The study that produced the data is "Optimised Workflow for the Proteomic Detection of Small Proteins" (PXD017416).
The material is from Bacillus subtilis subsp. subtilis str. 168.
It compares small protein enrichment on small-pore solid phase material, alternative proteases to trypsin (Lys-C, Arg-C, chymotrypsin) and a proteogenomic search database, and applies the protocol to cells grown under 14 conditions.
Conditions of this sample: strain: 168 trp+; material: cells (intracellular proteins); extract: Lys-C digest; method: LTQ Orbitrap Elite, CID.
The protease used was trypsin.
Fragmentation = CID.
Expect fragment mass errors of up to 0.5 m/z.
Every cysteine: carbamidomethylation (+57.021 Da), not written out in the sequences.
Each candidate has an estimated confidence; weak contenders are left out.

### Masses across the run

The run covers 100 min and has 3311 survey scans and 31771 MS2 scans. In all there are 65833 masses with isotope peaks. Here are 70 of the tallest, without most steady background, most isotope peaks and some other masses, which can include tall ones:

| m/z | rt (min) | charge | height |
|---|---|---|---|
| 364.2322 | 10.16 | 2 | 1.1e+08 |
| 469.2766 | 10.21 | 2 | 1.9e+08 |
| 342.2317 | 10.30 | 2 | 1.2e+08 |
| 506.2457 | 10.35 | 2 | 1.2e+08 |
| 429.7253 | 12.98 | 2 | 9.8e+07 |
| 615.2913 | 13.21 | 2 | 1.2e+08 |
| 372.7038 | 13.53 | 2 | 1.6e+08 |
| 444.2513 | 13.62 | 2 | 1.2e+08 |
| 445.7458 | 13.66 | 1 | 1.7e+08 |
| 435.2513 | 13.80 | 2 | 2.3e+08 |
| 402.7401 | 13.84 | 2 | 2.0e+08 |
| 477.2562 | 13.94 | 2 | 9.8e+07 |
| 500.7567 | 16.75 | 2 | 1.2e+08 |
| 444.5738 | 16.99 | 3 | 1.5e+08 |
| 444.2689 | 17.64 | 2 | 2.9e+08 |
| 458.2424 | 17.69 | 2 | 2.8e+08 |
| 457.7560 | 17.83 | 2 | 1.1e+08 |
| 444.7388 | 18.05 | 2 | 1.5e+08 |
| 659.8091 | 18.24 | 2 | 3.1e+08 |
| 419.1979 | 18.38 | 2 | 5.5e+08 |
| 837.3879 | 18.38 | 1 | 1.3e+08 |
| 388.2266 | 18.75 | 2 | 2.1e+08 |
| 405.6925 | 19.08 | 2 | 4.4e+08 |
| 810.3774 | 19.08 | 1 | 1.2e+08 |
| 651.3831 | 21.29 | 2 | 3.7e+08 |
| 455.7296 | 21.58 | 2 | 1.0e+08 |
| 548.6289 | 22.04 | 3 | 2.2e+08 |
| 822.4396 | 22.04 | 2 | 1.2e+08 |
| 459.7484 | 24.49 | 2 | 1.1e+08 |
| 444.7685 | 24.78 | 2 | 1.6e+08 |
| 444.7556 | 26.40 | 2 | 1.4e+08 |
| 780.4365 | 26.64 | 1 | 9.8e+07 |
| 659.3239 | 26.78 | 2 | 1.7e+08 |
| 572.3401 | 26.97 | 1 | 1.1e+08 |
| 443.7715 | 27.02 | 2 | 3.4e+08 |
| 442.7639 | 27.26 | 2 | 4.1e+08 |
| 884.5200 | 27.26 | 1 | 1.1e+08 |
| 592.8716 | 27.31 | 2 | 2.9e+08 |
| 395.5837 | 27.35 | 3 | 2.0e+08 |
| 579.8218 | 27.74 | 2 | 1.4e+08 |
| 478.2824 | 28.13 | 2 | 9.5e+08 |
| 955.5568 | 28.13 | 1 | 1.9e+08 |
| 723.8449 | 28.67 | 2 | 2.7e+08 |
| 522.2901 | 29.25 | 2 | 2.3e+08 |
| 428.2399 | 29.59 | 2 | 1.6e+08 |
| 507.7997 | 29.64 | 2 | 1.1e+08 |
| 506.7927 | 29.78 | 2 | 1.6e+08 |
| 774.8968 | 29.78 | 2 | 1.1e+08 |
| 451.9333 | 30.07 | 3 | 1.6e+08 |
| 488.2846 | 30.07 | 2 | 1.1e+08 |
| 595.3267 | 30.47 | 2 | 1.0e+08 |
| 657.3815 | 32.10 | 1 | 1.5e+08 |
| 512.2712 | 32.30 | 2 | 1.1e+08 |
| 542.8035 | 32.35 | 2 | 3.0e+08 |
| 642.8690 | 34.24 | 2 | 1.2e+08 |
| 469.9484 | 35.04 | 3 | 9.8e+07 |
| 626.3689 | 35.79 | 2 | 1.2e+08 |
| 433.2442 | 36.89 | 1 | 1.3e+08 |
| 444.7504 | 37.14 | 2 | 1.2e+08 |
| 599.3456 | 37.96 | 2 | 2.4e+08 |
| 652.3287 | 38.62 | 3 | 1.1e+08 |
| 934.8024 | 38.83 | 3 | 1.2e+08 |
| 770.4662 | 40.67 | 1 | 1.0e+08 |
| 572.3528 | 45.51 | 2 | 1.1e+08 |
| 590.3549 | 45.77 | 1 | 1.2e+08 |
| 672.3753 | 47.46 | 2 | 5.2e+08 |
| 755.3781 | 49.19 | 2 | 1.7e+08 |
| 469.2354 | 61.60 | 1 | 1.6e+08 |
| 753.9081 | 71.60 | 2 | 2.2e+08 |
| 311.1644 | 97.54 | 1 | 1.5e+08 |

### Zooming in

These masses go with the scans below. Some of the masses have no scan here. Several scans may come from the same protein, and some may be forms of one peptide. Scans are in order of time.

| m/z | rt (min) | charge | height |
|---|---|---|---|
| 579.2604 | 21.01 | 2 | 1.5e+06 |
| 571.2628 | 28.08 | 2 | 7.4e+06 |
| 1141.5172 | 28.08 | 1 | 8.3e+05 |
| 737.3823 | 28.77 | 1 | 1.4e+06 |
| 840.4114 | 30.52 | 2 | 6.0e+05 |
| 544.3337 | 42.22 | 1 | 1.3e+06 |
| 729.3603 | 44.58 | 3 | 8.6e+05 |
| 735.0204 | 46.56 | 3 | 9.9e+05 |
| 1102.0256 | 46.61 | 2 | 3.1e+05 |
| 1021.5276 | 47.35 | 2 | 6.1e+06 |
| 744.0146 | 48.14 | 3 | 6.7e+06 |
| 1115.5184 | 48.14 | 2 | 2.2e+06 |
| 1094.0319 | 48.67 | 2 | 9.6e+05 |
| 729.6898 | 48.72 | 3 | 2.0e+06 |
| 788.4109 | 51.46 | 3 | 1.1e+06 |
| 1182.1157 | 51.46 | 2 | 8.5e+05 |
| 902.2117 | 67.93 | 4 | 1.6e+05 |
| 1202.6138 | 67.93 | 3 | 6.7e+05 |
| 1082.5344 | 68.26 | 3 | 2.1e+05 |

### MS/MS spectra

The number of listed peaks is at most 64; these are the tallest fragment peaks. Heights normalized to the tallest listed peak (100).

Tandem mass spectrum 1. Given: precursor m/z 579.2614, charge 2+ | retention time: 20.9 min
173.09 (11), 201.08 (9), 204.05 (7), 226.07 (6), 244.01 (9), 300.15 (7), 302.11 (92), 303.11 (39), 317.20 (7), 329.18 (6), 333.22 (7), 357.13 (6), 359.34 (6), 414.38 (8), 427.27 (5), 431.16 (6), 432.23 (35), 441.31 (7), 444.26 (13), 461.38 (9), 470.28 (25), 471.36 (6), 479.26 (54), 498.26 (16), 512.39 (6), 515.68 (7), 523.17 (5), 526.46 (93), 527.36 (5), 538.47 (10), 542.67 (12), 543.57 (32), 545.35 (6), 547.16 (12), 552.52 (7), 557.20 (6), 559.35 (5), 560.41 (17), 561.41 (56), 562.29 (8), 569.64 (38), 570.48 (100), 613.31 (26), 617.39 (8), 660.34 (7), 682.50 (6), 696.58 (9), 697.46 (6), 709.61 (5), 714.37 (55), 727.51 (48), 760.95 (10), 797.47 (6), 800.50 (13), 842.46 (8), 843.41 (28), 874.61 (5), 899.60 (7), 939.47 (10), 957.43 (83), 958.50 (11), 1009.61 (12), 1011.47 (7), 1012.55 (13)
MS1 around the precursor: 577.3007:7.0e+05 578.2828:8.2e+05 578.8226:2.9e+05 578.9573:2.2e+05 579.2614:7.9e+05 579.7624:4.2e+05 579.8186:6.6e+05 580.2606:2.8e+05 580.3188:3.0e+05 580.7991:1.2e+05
Fragment matches: 441.31 (y3 +FM[Oxidation]K) | 498.26 (y4 +G) | 613.31 (y5 +D) | 714.37 (y6 +T) | 843.41 (y7 +E) | 957.43 (y8 +N) | 479.26 (y8++) | 201.08 (b2 +SL) | 444.26 (b4 +NE) | 545.35 (b5 +T) | 660.34 (b6 +D) | 1011.47 (b9 +GFM[Oxidation]) | 939.47 (y8-H2O) | 470.28 (y8-H2O++) | 427.27 (b4-NH3) | 173.09 (a2) | 570.48 (precursor-H2O++) | 958.50 (y8 13C)
Likeliest peptide: SLNETDGFM[Oxidation]K (confidence 99%)

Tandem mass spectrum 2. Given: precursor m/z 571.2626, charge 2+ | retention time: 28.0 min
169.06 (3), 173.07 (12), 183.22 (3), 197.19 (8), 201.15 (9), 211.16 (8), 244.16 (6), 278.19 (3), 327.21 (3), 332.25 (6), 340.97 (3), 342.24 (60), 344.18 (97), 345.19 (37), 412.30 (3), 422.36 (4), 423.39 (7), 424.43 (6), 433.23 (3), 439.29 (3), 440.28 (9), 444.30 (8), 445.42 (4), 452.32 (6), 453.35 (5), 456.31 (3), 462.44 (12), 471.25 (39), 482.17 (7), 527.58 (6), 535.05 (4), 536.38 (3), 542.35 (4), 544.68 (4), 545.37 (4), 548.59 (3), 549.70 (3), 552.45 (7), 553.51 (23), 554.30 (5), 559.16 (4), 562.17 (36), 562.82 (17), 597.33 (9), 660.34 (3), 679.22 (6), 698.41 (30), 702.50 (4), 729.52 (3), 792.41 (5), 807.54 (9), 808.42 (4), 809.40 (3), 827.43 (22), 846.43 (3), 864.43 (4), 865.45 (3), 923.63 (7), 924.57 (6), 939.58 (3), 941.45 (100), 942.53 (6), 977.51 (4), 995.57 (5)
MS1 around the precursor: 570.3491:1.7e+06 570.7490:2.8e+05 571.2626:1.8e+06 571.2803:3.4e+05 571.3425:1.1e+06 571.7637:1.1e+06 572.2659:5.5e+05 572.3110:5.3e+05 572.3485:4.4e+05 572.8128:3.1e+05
Compared with scan 1, this peptide measures about 16.00 Da lighter. Recurring here: scan 1's b2, b4, b5 and b6. Moved by the same mass: that scan's b9 to 995.57, y5 to 597.33, y6 to 698.41, y7 to 827.43, y8 to 941.45.
Fragment matches: 278.19 (y2 +MK) | 597.33 (y5 +DGF) | 698.41 (y6 +T) | 827.43 (y7 +E) | 941.45 (y8 +N) | 471.25 (y8++) | 201.15 (b2 +SL) | 444.30 (b4 +NE) | 545.37 (b5 +T) | 660.34 (b6 +D) | 864.43 (b8 +GF) | 995.57 (b9 +M) | 462.44 (y8-H2O++) | 183.22 (b2-H2O) | 846.43 (b8-H2O) | 977.51 (b9-H2O) | 173.07 (a2) | 562.17 (precursor-H2O++) | 942.53 (y8 13C)
Likeliest peptide: SLNETDGFMK (confidence 99%)

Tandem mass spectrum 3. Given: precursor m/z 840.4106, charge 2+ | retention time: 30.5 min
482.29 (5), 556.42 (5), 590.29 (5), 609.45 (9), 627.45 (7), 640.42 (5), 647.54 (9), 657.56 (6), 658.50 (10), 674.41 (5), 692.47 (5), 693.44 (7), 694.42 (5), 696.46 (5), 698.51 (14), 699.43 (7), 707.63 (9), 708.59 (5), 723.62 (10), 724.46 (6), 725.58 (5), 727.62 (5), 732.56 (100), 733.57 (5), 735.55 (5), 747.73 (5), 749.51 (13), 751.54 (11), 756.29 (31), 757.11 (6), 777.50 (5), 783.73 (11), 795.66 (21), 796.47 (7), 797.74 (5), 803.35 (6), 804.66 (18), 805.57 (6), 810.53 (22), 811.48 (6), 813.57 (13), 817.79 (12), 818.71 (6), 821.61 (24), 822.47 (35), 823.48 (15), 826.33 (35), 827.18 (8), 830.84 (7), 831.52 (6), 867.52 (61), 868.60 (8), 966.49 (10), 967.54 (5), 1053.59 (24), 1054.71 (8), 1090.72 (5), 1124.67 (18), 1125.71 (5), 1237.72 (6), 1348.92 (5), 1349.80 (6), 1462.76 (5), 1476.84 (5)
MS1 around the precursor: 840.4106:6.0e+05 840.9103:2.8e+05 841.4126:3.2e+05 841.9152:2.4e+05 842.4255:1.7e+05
Fragment matches: 647.54 (y6) | 810.53 (y7 +Y) | 867.52 (y8 +G) | 966.49 (y9 +V) | 1053.59 (y10 +S) | 1124.67 (y11 +A) | 1237.72 (y12 +L) | 732.56 (y14++ +PE) | 556.42 (b5) | 627.45 (b6 +A) | 813.57 (b8 +SV) | 1462.76 (b14) | 1349.80 (y13-NH3) | 723.62 (y14-H2O++) | 609.45 (b6-H2O) | 696.46 (b7-H2O) | 831.52 (precursor-H2O++) | 811.48 (y7 13C) | 868.60 (y8 13C) | 967.54 (y9 13C) | 1054.71 (y10 13C) | 1125.71 (y11 13C)
Likeliest peptide: SEPELASVGYTEAQAK (confidence 99%)

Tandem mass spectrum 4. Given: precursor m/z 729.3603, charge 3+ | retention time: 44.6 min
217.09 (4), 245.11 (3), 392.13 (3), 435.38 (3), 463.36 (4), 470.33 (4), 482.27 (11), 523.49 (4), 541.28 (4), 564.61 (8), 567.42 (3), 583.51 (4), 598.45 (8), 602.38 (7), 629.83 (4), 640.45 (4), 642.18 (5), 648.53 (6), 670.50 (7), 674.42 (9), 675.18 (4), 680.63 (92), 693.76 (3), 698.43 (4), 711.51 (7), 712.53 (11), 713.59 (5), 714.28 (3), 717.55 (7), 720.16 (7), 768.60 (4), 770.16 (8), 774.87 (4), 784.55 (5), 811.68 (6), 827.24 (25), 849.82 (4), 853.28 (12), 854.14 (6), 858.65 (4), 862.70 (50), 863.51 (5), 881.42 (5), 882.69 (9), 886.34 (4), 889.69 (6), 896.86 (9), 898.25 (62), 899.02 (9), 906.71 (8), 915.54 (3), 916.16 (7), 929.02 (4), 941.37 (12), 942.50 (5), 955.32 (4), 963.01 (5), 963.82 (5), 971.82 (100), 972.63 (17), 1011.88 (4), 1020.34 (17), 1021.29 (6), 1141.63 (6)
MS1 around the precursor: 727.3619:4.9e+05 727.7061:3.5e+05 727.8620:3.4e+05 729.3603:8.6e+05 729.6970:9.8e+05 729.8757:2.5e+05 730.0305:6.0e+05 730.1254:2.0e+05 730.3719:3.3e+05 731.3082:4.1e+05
Relative to scan 2, this peptide measures about 1044.55 Da heavier. Shared peaks include scan 2's y6, y7 and y8.
Fragment matches: 482.27 (y4) | 698.43 (y6 +TD) | 827.24 (y7 +E) | 941.37 (y8 +N) | 1141.63 (y10 +SL) | 770.16 (y14++) | 862.70 (y16++ +AN) | 898.25 (y17++ +A) | 971.82 (y18++ +F) | 245.11 (b2 +FP) | 392.13 (b3 +F) | 463.36 (b4 +A) | 523.49 (b10++) | 881.42 (b17++) | 674.42 (y19-H2O+++) | 217.09 (a2) | 680.63 (b13++ or y19+++) | 853.28 (b16++ or y16-H2O++) | 1020.34 (y19++ or b19++) | 942.50 (y8 13C)
Likeliest peptide: FPFAANGRALSLNETDGFMK (confidence 99%)

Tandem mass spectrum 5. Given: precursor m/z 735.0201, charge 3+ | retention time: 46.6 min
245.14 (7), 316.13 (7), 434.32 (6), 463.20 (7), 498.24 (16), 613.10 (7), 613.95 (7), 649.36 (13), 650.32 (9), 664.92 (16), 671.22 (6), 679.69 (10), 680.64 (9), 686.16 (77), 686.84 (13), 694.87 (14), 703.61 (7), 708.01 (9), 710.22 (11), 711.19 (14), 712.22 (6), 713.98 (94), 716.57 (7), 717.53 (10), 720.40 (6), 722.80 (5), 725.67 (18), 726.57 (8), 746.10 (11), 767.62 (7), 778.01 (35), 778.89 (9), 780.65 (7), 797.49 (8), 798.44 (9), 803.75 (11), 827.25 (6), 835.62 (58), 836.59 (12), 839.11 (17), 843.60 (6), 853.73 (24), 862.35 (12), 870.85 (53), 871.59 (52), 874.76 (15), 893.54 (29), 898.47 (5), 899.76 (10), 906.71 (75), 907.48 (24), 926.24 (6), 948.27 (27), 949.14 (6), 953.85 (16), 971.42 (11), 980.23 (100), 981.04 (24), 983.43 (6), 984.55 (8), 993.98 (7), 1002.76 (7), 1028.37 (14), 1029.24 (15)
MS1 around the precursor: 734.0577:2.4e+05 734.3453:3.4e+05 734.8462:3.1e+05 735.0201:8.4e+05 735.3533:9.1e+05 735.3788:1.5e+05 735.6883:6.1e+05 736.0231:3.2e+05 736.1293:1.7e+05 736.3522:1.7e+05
Compared with scan 4, this peptide measures about 16.98 Da heavier. Recurring here: that scan's b2 and b4. Shifted by that mass, divided by the ion's charge: that scan's y16++ to 870.85, y17++ to 906.71, y18++ to 980.23.
Fragment matches: 498.24 (y4) | 613.10 (y5 +D) | 713.98 (y6 +T) | 778.01 (y14++) | 835.62 (y15++ +N[Deamidated]) | 870.85 (y16++ +A) | 906.71 (y17++ +A) | 980.23 (y18++ +F) | 686.16 (y19+++ +P) | 245.14 (b2 +FP) | 463.20 (b4 +FA) | 649.36 (b6 +AN[Deamidated]) | 862.35 (b8 +GR) | 853.73 (b16++) | 1029.24 (b19++ +GFM[Oxidation])
Likeliest peptide: FPFAAN[Deamidated]GRALSLNETDGFM[Oxidation]K (confidence 98%)

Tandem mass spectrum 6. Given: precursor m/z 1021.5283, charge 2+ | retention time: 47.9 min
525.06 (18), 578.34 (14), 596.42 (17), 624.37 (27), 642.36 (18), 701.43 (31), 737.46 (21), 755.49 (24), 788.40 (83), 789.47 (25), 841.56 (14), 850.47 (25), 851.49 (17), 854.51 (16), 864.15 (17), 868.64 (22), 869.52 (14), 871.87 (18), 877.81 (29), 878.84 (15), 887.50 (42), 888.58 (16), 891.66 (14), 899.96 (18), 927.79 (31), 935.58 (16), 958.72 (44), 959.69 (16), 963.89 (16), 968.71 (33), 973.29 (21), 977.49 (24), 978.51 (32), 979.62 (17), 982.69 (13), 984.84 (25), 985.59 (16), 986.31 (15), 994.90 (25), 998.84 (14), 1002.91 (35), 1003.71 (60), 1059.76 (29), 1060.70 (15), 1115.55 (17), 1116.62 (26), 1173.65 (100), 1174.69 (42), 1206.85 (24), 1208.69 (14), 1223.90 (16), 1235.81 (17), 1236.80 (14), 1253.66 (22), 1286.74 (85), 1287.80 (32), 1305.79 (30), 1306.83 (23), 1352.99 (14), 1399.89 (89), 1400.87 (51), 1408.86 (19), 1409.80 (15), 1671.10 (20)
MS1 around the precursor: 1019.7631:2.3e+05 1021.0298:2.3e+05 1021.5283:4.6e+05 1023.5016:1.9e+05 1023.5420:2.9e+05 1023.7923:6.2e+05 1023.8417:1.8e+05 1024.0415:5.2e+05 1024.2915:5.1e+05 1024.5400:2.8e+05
Fragment matches: no ion series assigned
Likeliest peptide: unknown

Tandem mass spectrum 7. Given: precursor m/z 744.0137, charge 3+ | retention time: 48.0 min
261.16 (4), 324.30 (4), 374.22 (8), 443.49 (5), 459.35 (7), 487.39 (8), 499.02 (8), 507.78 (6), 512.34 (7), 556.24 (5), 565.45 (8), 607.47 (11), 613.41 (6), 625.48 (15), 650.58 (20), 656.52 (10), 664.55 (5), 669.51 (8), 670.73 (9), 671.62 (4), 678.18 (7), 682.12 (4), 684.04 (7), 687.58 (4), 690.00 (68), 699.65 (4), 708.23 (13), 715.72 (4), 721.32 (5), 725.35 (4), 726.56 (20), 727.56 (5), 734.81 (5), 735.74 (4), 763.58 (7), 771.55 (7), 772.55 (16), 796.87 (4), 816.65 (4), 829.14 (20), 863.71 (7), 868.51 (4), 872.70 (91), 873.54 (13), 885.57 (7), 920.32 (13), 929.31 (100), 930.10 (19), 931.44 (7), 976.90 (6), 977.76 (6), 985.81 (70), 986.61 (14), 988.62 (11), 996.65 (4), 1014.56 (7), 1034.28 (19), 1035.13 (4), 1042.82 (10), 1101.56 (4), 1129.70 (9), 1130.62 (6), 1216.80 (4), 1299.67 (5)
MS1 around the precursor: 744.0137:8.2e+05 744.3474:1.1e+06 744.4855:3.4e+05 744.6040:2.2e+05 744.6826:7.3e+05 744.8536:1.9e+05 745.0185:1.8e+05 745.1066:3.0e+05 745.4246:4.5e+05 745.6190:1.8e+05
Fragment matches: 656.52 (y5) | 771.55 (y6 +D) | 885.57 (y7 +N) | 443.49 (y7++) | 1014.56 (y8 +E) | 1129.70 (y9 +D) | 565.45 (y9++) | 1299.67 (y11 +GL) | 650.58 (y11++) | 708.23 (y12++ +D) | 772.55 (y13++ +E) | 829.14 (y14++ +I) | 872.70 (y15++ +S) | 929.31 (y16++ +I) | 985.81 (y17++ +I) | 1034.28 (y18++ +P) | 690.00 (y18+++) | 261.16 (b2 +YP) | 374.22 (b3 +I) | 487.39 (b4 +I) | 687.58 (b6 +SI) | 816.65 (b7 +E) | 988.62 (b9 +DG) | 1216.80 (b11 +LD) | 1042.82 (b18++) | 324.30 (y3-NH3) | 868.51 (y7-NH3) | 920.32 (y16-H2O++) | 669.51 (b6-H2O) | 1130.62 (y9 13C)
Likeliest peptide: YPIISIEDGLDENDWEGHK (confidence 99%)

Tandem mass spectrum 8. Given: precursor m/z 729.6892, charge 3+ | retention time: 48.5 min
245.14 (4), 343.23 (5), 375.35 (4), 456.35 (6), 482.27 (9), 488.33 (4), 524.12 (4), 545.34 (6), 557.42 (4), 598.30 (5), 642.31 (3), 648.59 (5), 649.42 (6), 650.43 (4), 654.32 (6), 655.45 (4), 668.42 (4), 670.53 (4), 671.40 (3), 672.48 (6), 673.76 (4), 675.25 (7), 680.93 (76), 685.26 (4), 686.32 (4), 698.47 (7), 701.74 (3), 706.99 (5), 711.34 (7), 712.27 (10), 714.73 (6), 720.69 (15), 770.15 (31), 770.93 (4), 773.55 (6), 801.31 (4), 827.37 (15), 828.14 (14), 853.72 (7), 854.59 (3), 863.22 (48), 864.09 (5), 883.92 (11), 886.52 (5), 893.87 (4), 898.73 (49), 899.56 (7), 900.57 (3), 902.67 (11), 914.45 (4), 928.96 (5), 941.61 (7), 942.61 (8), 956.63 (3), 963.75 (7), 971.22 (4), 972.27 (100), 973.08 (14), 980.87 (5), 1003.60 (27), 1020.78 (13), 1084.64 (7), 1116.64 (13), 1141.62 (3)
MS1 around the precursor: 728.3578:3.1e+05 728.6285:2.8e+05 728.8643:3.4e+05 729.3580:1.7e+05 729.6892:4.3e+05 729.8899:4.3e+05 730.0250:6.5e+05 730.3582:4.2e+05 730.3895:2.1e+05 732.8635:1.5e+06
Relative to scan 4, the neutral mass is about 0.99 Da heavier. The peaks in common include scan 4's y4, y6, y7, y8, y10, y14++, y17++ and y18++.
Fragment matches: 482.27 (y4) | 698.47 (y6 +TD) | 827.37 (y7 +E) | 941.61 (y8 +N) | 1141.62 (y10 +SL) | 770.15 (y14++) | 863.22 (y16++ +AN[Deamidated]) | 898.73 (y17++ +A) | 972.27 (y18++ +F) | 1020.78 (y19++ +P) | 245.14 (b2 +FP) | 649.42 (b6) | 1116.64 (b11-NH3) | 680.93 (b13++ or y19+++)
Likeliest peptide: FPFAAN[Deamidated]GRALSLNETDGFMK (confidence 90%)

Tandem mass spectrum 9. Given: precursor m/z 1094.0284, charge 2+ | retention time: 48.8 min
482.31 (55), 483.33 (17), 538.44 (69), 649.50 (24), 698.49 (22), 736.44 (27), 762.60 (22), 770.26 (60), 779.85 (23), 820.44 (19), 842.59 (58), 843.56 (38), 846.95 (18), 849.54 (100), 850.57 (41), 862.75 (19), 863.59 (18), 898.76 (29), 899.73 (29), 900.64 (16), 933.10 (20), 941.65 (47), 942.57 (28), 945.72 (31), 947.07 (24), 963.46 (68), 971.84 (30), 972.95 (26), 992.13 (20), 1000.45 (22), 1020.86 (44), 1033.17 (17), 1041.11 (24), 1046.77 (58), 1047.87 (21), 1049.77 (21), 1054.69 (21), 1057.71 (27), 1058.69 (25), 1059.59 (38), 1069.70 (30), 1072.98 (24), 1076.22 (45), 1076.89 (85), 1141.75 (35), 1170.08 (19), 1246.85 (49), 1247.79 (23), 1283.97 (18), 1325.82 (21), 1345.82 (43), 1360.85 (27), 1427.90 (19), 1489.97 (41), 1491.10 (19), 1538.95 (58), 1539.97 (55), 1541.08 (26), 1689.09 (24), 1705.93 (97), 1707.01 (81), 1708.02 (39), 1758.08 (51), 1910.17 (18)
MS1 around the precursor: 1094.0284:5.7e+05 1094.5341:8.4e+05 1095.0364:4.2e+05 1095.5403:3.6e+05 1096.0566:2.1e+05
Same neutral mass as scan 8, at another charge and at about the same time. Shared peaks include that scan's b6, y4, y6, y8, y10, y14++, y17++ and y19++.
Fragment matches: 482.31 (y4) | 698.49 (y6 +TD) | 941.65 (y8 +NE) | 1054.69 (y9 +L) | 1141.75 (y10 +S) | 1325.82 (y12 +AL) | 1538.95 (y14 +GR) | 770.26 (y14++) | 898.76 (y17++ +AAN[Deamidated]) | 1020.86 (y19++ +PF) | 649.50 (b6) | 1046.77 (b10) | 1246.85 (b12 +SL) | 1360.85 (b13 +N) | 1489.97 (b14 +E) | 1705.93 (b16 +TD) | 1910.17 (b18 +GF) | 483.33 (y4 13C) | 942.57 (y8 13C) | 1047.87 (b10 13C) | 1247.79 (b12 13C) | 1491.10 (b14 13C) | 1539.97 (y14 13C) | 1707.01 (b16 13C)
Likeliest peptide: FPFAAN[Deamidated]GRALSLNETDGFMK (confidence 98%)

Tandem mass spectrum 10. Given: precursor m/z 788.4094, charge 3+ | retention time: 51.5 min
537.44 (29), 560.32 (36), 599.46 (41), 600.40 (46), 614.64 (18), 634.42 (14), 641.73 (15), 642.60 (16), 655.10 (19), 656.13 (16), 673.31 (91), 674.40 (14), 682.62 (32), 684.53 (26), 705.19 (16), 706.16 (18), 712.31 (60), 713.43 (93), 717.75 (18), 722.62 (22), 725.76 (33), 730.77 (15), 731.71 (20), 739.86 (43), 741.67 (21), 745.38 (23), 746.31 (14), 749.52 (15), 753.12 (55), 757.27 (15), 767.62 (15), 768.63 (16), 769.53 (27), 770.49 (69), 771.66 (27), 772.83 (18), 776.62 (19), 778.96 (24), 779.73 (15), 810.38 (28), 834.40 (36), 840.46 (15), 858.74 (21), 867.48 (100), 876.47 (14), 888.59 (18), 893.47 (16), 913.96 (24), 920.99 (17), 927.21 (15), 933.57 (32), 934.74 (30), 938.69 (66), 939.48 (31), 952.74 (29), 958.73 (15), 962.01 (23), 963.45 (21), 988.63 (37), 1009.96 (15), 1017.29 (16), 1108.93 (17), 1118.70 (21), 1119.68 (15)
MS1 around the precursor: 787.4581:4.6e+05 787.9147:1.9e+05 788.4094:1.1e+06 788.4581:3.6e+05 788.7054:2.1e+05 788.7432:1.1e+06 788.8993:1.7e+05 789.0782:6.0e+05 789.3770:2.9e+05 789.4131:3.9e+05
Fragment matches: 810.38 (y7) | 867.48 (y8 +G) | 840.46 (y16++) | 913.96 (y17++ +F) | 537.44 (b6) | 684.53 (b7 +F)
Likeliest peptide: GIPAVVFSEPELASVGYTEAQAK (confidence 55%)

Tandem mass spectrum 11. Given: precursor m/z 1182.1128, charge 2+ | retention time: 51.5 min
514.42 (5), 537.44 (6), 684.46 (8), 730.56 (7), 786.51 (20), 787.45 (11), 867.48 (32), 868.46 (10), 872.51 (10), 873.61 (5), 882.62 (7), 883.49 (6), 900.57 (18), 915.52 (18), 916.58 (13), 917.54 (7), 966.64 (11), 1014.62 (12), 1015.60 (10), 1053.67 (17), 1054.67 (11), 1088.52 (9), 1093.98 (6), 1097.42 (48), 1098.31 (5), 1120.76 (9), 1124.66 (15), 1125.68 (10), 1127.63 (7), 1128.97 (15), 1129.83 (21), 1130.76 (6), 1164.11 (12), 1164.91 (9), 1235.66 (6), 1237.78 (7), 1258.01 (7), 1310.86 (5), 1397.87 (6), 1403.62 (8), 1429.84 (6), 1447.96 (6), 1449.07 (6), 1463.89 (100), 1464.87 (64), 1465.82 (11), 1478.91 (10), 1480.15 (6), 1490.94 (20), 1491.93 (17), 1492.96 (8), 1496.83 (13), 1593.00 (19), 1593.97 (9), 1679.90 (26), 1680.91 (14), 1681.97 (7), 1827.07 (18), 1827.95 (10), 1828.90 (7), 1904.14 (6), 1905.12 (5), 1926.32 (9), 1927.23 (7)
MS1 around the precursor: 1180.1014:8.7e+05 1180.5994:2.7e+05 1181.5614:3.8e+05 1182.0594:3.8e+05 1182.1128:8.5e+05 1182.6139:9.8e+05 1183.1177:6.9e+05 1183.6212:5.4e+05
Relative to scan 3, this peptide measures about 683.40 Da heavier. The peaks in common include scan 3's y8, y9, y10, y11 and y12. Moved by the same mass: that scan's b6 to 1310.86 (b13 here), b8 to 1496.83 (b15 here).
Fragment matches: 867.48 (y8) | 966.64 (y9 +V) | 1053.67 (y10 +S) | 1124.66 (y11 +A) | 1237.78 (y12 +L) | 1463.89 (y14 +PE) | 1593.00 (y15 +E) | 1679.90 (y16 +S) | 1827.07 (y17 +F) | 1097.42 (y21++) | 537.44 (b6) | 684.46 (b7 +F) | 900.57 (b9 +SE) | 1310.86 (b13) | 1397.87 (b14 +S) | 1496.83 (b15 +V) | 882.62 (b9-H2O) | 1478.91 (b15-H2O) | 872.51 (a9) | 868.46 (y8 13C) | 1054.67 (y10 13C) | 1125.68 (y11 13C) | 1464.87 (y14 13C) | 1593.97 (y15 13C) | 1680.91 (y16 13C) | 1827.95 (y17 13C)
Likeliest peptide: GIPAVVFSEPELASVGYTEAQAK (confidence 99%)

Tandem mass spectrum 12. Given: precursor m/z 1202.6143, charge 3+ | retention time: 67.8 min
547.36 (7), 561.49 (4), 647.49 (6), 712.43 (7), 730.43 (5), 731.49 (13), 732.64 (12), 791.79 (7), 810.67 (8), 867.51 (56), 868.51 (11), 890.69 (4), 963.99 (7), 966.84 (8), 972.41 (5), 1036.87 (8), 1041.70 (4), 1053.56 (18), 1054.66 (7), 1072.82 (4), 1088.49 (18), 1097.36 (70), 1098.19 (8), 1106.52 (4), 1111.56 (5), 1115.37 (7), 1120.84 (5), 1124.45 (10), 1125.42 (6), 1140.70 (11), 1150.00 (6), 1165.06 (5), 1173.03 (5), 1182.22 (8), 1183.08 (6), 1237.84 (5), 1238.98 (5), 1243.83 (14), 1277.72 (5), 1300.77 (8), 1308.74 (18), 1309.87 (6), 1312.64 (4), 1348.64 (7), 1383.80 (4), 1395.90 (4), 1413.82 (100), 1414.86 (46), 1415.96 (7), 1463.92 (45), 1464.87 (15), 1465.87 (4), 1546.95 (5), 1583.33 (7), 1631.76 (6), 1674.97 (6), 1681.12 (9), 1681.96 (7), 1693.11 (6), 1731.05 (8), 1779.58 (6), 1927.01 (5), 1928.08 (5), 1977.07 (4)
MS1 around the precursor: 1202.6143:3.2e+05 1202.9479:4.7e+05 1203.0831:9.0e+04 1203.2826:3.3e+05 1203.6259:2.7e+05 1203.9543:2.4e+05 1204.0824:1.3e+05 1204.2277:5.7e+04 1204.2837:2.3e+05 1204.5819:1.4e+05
Against scan 11, the neutral mass is about 1242.61 Da heavier. Shared peaks include that scan's y8, y9, y10, y11, y12, y14 and y21++. Moved by the same mass: scan 11's b7 to 1927.01 (b19 here).
Fragment matches: 647.49 (y6) | 810.67 (y7 +Y) | 867.51 (y8 +G) | 966.84 (y9 +V) | 1053.56 (y10 +S) | 1124.45 (y11 +A) | 1237.84 (y12 +L) | 1463.92 (y14 +PE) | 1097.36 (y21++) | 1182.22 (y23++ +GI) | 1243.83 (b12) | 1300.77 (b13 +G) | 1413.82 (b14 +I) | 1681.12 (b17 +PAV) | 890.69 (b18++ +V) | 1927.01 (b19 +F) | 1120.84 (b22++ +SEP) | 1395.90 (b14-H2O) | 1088.49 (y21-H2O++ or y21-NH3++) | 868.51 (y8 13C) | 1054.66 (y10 13C) | 1125.42 (y11 13C) | 1414.86 (b14 13C) | 1464.87 (y14 13C) | 1681.96 (b17 13C) | 1928.08 (b19 13C)
Likeliest peptide: AIAGEPAEIDYLGIPAVVFSEPELASVGYTEAQAK (confidence 90%)

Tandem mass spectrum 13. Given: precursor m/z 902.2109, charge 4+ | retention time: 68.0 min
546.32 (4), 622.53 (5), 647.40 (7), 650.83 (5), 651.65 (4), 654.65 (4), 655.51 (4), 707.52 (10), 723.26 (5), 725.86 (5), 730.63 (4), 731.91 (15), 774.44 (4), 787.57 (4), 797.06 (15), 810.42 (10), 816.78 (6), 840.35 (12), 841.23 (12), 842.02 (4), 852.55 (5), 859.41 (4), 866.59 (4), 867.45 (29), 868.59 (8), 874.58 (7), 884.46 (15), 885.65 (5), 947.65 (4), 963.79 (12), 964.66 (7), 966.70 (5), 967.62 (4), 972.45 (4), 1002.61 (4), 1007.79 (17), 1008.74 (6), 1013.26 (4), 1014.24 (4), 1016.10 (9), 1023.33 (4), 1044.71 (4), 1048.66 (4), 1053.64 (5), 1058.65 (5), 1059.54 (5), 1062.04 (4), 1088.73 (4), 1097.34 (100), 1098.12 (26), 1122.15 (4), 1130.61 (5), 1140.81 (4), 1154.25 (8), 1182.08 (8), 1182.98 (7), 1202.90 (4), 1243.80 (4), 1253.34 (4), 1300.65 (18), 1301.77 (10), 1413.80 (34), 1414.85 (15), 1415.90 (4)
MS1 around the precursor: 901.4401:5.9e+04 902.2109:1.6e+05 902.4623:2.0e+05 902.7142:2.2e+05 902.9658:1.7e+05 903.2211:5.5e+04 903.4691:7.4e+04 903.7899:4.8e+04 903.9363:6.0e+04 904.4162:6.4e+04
Same neutral mass as scan 12, in a different charge state and at about the same time. Shared peaks include that scan's b13, b14, y6, y7, y8, y10, y21++ and y23++.
Fragment matches: 546.32 (y5) | 647.40 (y6 +T) | 810.42 (y7 +Y) | 867.45 (y8 +G) | 1053.64 (y10 +SV) | 797.06 (y15++) | 840.35 (y16++ +S) | 963.79 (y18++ +VF) | 1013.26 (y19++ +V) | 1048.66 (y20++ +A) | 1097.34 (y21++ +P) | 1182.08 (y23++ +GI) | 852.55 (b9) | 1130.61 (b11 +DY) | 1300.65 (b13 +LG) | 1413.80 (b14 +I) | 707.52 (b14++) | 1007.79 (b20++) | 868.59 (y8 13C) | 1301.77 (b13 13C) | 1414.85 (b14 13C)
Likeliest peptide: AIAGEPAEIDYLGIPAVVFSEPELASVGYTEAQAK (confidence 99%)

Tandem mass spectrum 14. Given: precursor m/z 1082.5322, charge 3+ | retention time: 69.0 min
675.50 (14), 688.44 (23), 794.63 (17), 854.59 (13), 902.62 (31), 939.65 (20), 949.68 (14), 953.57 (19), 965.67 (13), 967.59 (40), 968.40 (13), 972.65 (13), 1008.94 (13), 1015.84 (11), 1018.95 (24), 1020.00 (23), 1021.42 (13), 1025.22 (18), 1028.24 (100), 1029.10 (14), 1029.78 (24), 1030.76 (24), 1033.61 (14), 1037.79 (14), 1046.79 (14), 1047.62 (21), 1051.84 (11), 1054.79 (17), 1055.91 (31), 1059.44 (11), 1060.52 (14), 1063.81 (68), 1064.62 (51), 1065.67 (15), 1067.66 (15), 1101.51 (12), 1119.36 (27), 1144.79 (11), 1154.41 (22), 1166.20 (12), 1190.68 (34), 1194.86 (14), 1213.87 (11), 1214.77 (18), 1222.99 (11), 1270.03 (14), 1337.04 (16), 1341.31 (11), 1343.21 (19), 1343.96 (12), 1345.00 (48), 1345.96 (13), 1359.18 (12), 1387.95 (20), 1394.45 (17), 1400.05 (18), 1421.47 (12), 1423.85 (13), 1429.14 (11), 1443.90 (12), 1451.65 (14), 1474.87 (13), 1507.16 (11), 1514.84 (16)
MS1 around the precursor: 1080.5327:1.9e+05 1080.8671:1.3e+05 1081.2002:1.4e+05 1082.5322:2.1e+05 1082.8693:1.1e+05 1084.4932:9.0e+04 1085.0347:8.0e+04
Fragment matches: 688.44 (y6) | 902.62 (y8 +TI) | 1214.77 (y11 +ALQ) | 1343.96 (y12 +E) | 794.63 (y14++ +N[Deamidated]E) | 1063.81 (y20++) | 1166.20 (y22++ +GF) | 1194.86 (y23++ +G) | 1345.00 (y26++ +GDE) | 972.65 (b11) | 1190.68 (b13 +FA) | 1514.84 (b16 +PNL) | 1101.51 (b12-H2O)
Likeliest peptide: GLN[Deamidated]TAVGDEGGFAPNLGSN[Deamidated]EEALQTIVEAIEK (confidence 40%); or GLN[Deamidated]TAVGDEGGFAPNLGSNEEALQTIVEAIEK via the M+1 peak (confidence 25%); or GLN[Deamidated]TAVGDEGGFAPN[Deamidated]LGSNEEALQTIVEAIEK (confidence 10%); or GLN[Deamidated]TAVGDEGGFAPNLGSNEEALQ[Deamidated]TIVEAIEK (confidence 10%)

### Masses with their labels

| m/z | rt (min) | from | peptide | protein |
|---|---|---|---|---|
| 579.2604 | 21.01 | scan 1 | SLNETDGFM[Oxidation]K | pdhD |
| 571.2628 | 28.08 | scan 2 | SLNETDGFMK | pdhD |
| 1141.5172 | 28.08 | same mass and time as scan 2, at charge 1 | SLNETDGFMK | pdhD |
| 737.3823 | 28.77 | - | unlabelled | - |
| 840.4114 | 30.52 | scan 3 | SEPELASVGYTEAQAK | pdhD |
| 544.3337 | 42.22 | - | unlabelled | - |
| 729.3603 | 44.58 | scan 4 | FPFAANGRALSLNETDGFMK | pdhD |
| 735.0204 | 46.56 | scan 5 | FPFAAN[Deamidated]GRALSLNETDGFM[Oxidation]K | pdhD |
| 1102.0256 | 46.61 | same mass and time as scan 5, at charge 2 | FPFAAN[Deamidated]GRALSLNETDGFM[Oxidation]K | pdhD |
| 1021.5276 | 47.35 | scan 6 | unlabelled | - |
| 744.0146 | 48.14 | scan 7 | YPIISIEDGLDENDWEGHK | eno |
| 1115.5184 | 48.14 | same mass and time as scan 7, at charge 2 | YPIISIEDGLDENDWEGHK | eno |
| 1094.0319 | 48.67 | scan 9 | FPFAAN[Deamidated]GRALSLNETDGFMK | pdhD |
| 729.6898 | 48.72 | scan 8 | FPFAAN[Deamidated]GRALSLNETDGFMK | pdhD |
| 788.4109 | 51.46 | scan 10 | GIPAVVFSEPELASVGYTEAQAK (uncertain) | pdhD, if the peptide is right |
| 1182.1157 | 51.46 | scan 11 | GIPAVVFSEPELASVGYTEAQAK | pdhD |
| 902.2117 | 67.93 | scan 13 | AIAGEPAEIDYLGIPAVVFSEPELASVGYTEAQAK | pdhD |
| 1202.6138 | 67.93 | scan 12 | AIAGEPAEIDYLGIPAVVFSEPELASVGYTEAQAK | pdhD |
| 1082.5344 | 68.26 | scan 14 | GLN[Deamidated]TAVGDEGGFAPNLGSN[Deamidated]EEALQTIVEAIEK (modification uncertain) | eno |

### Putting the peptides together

- Scans 1, 2, 3, 4, 5, 8, 9, 11, 12 and 13: 5 peptides of Dihydrolipoyl dehydrogenase (pdhD, P21880). These scans cover residues 336-370 and 381-400 of its 470 residues. Scan 10 may belong here too.
- Scans 7 and 14: 2 peptides of Enolase (eno, P37869). These scans cover residues 197-228 and 281-299 of its 430 residues.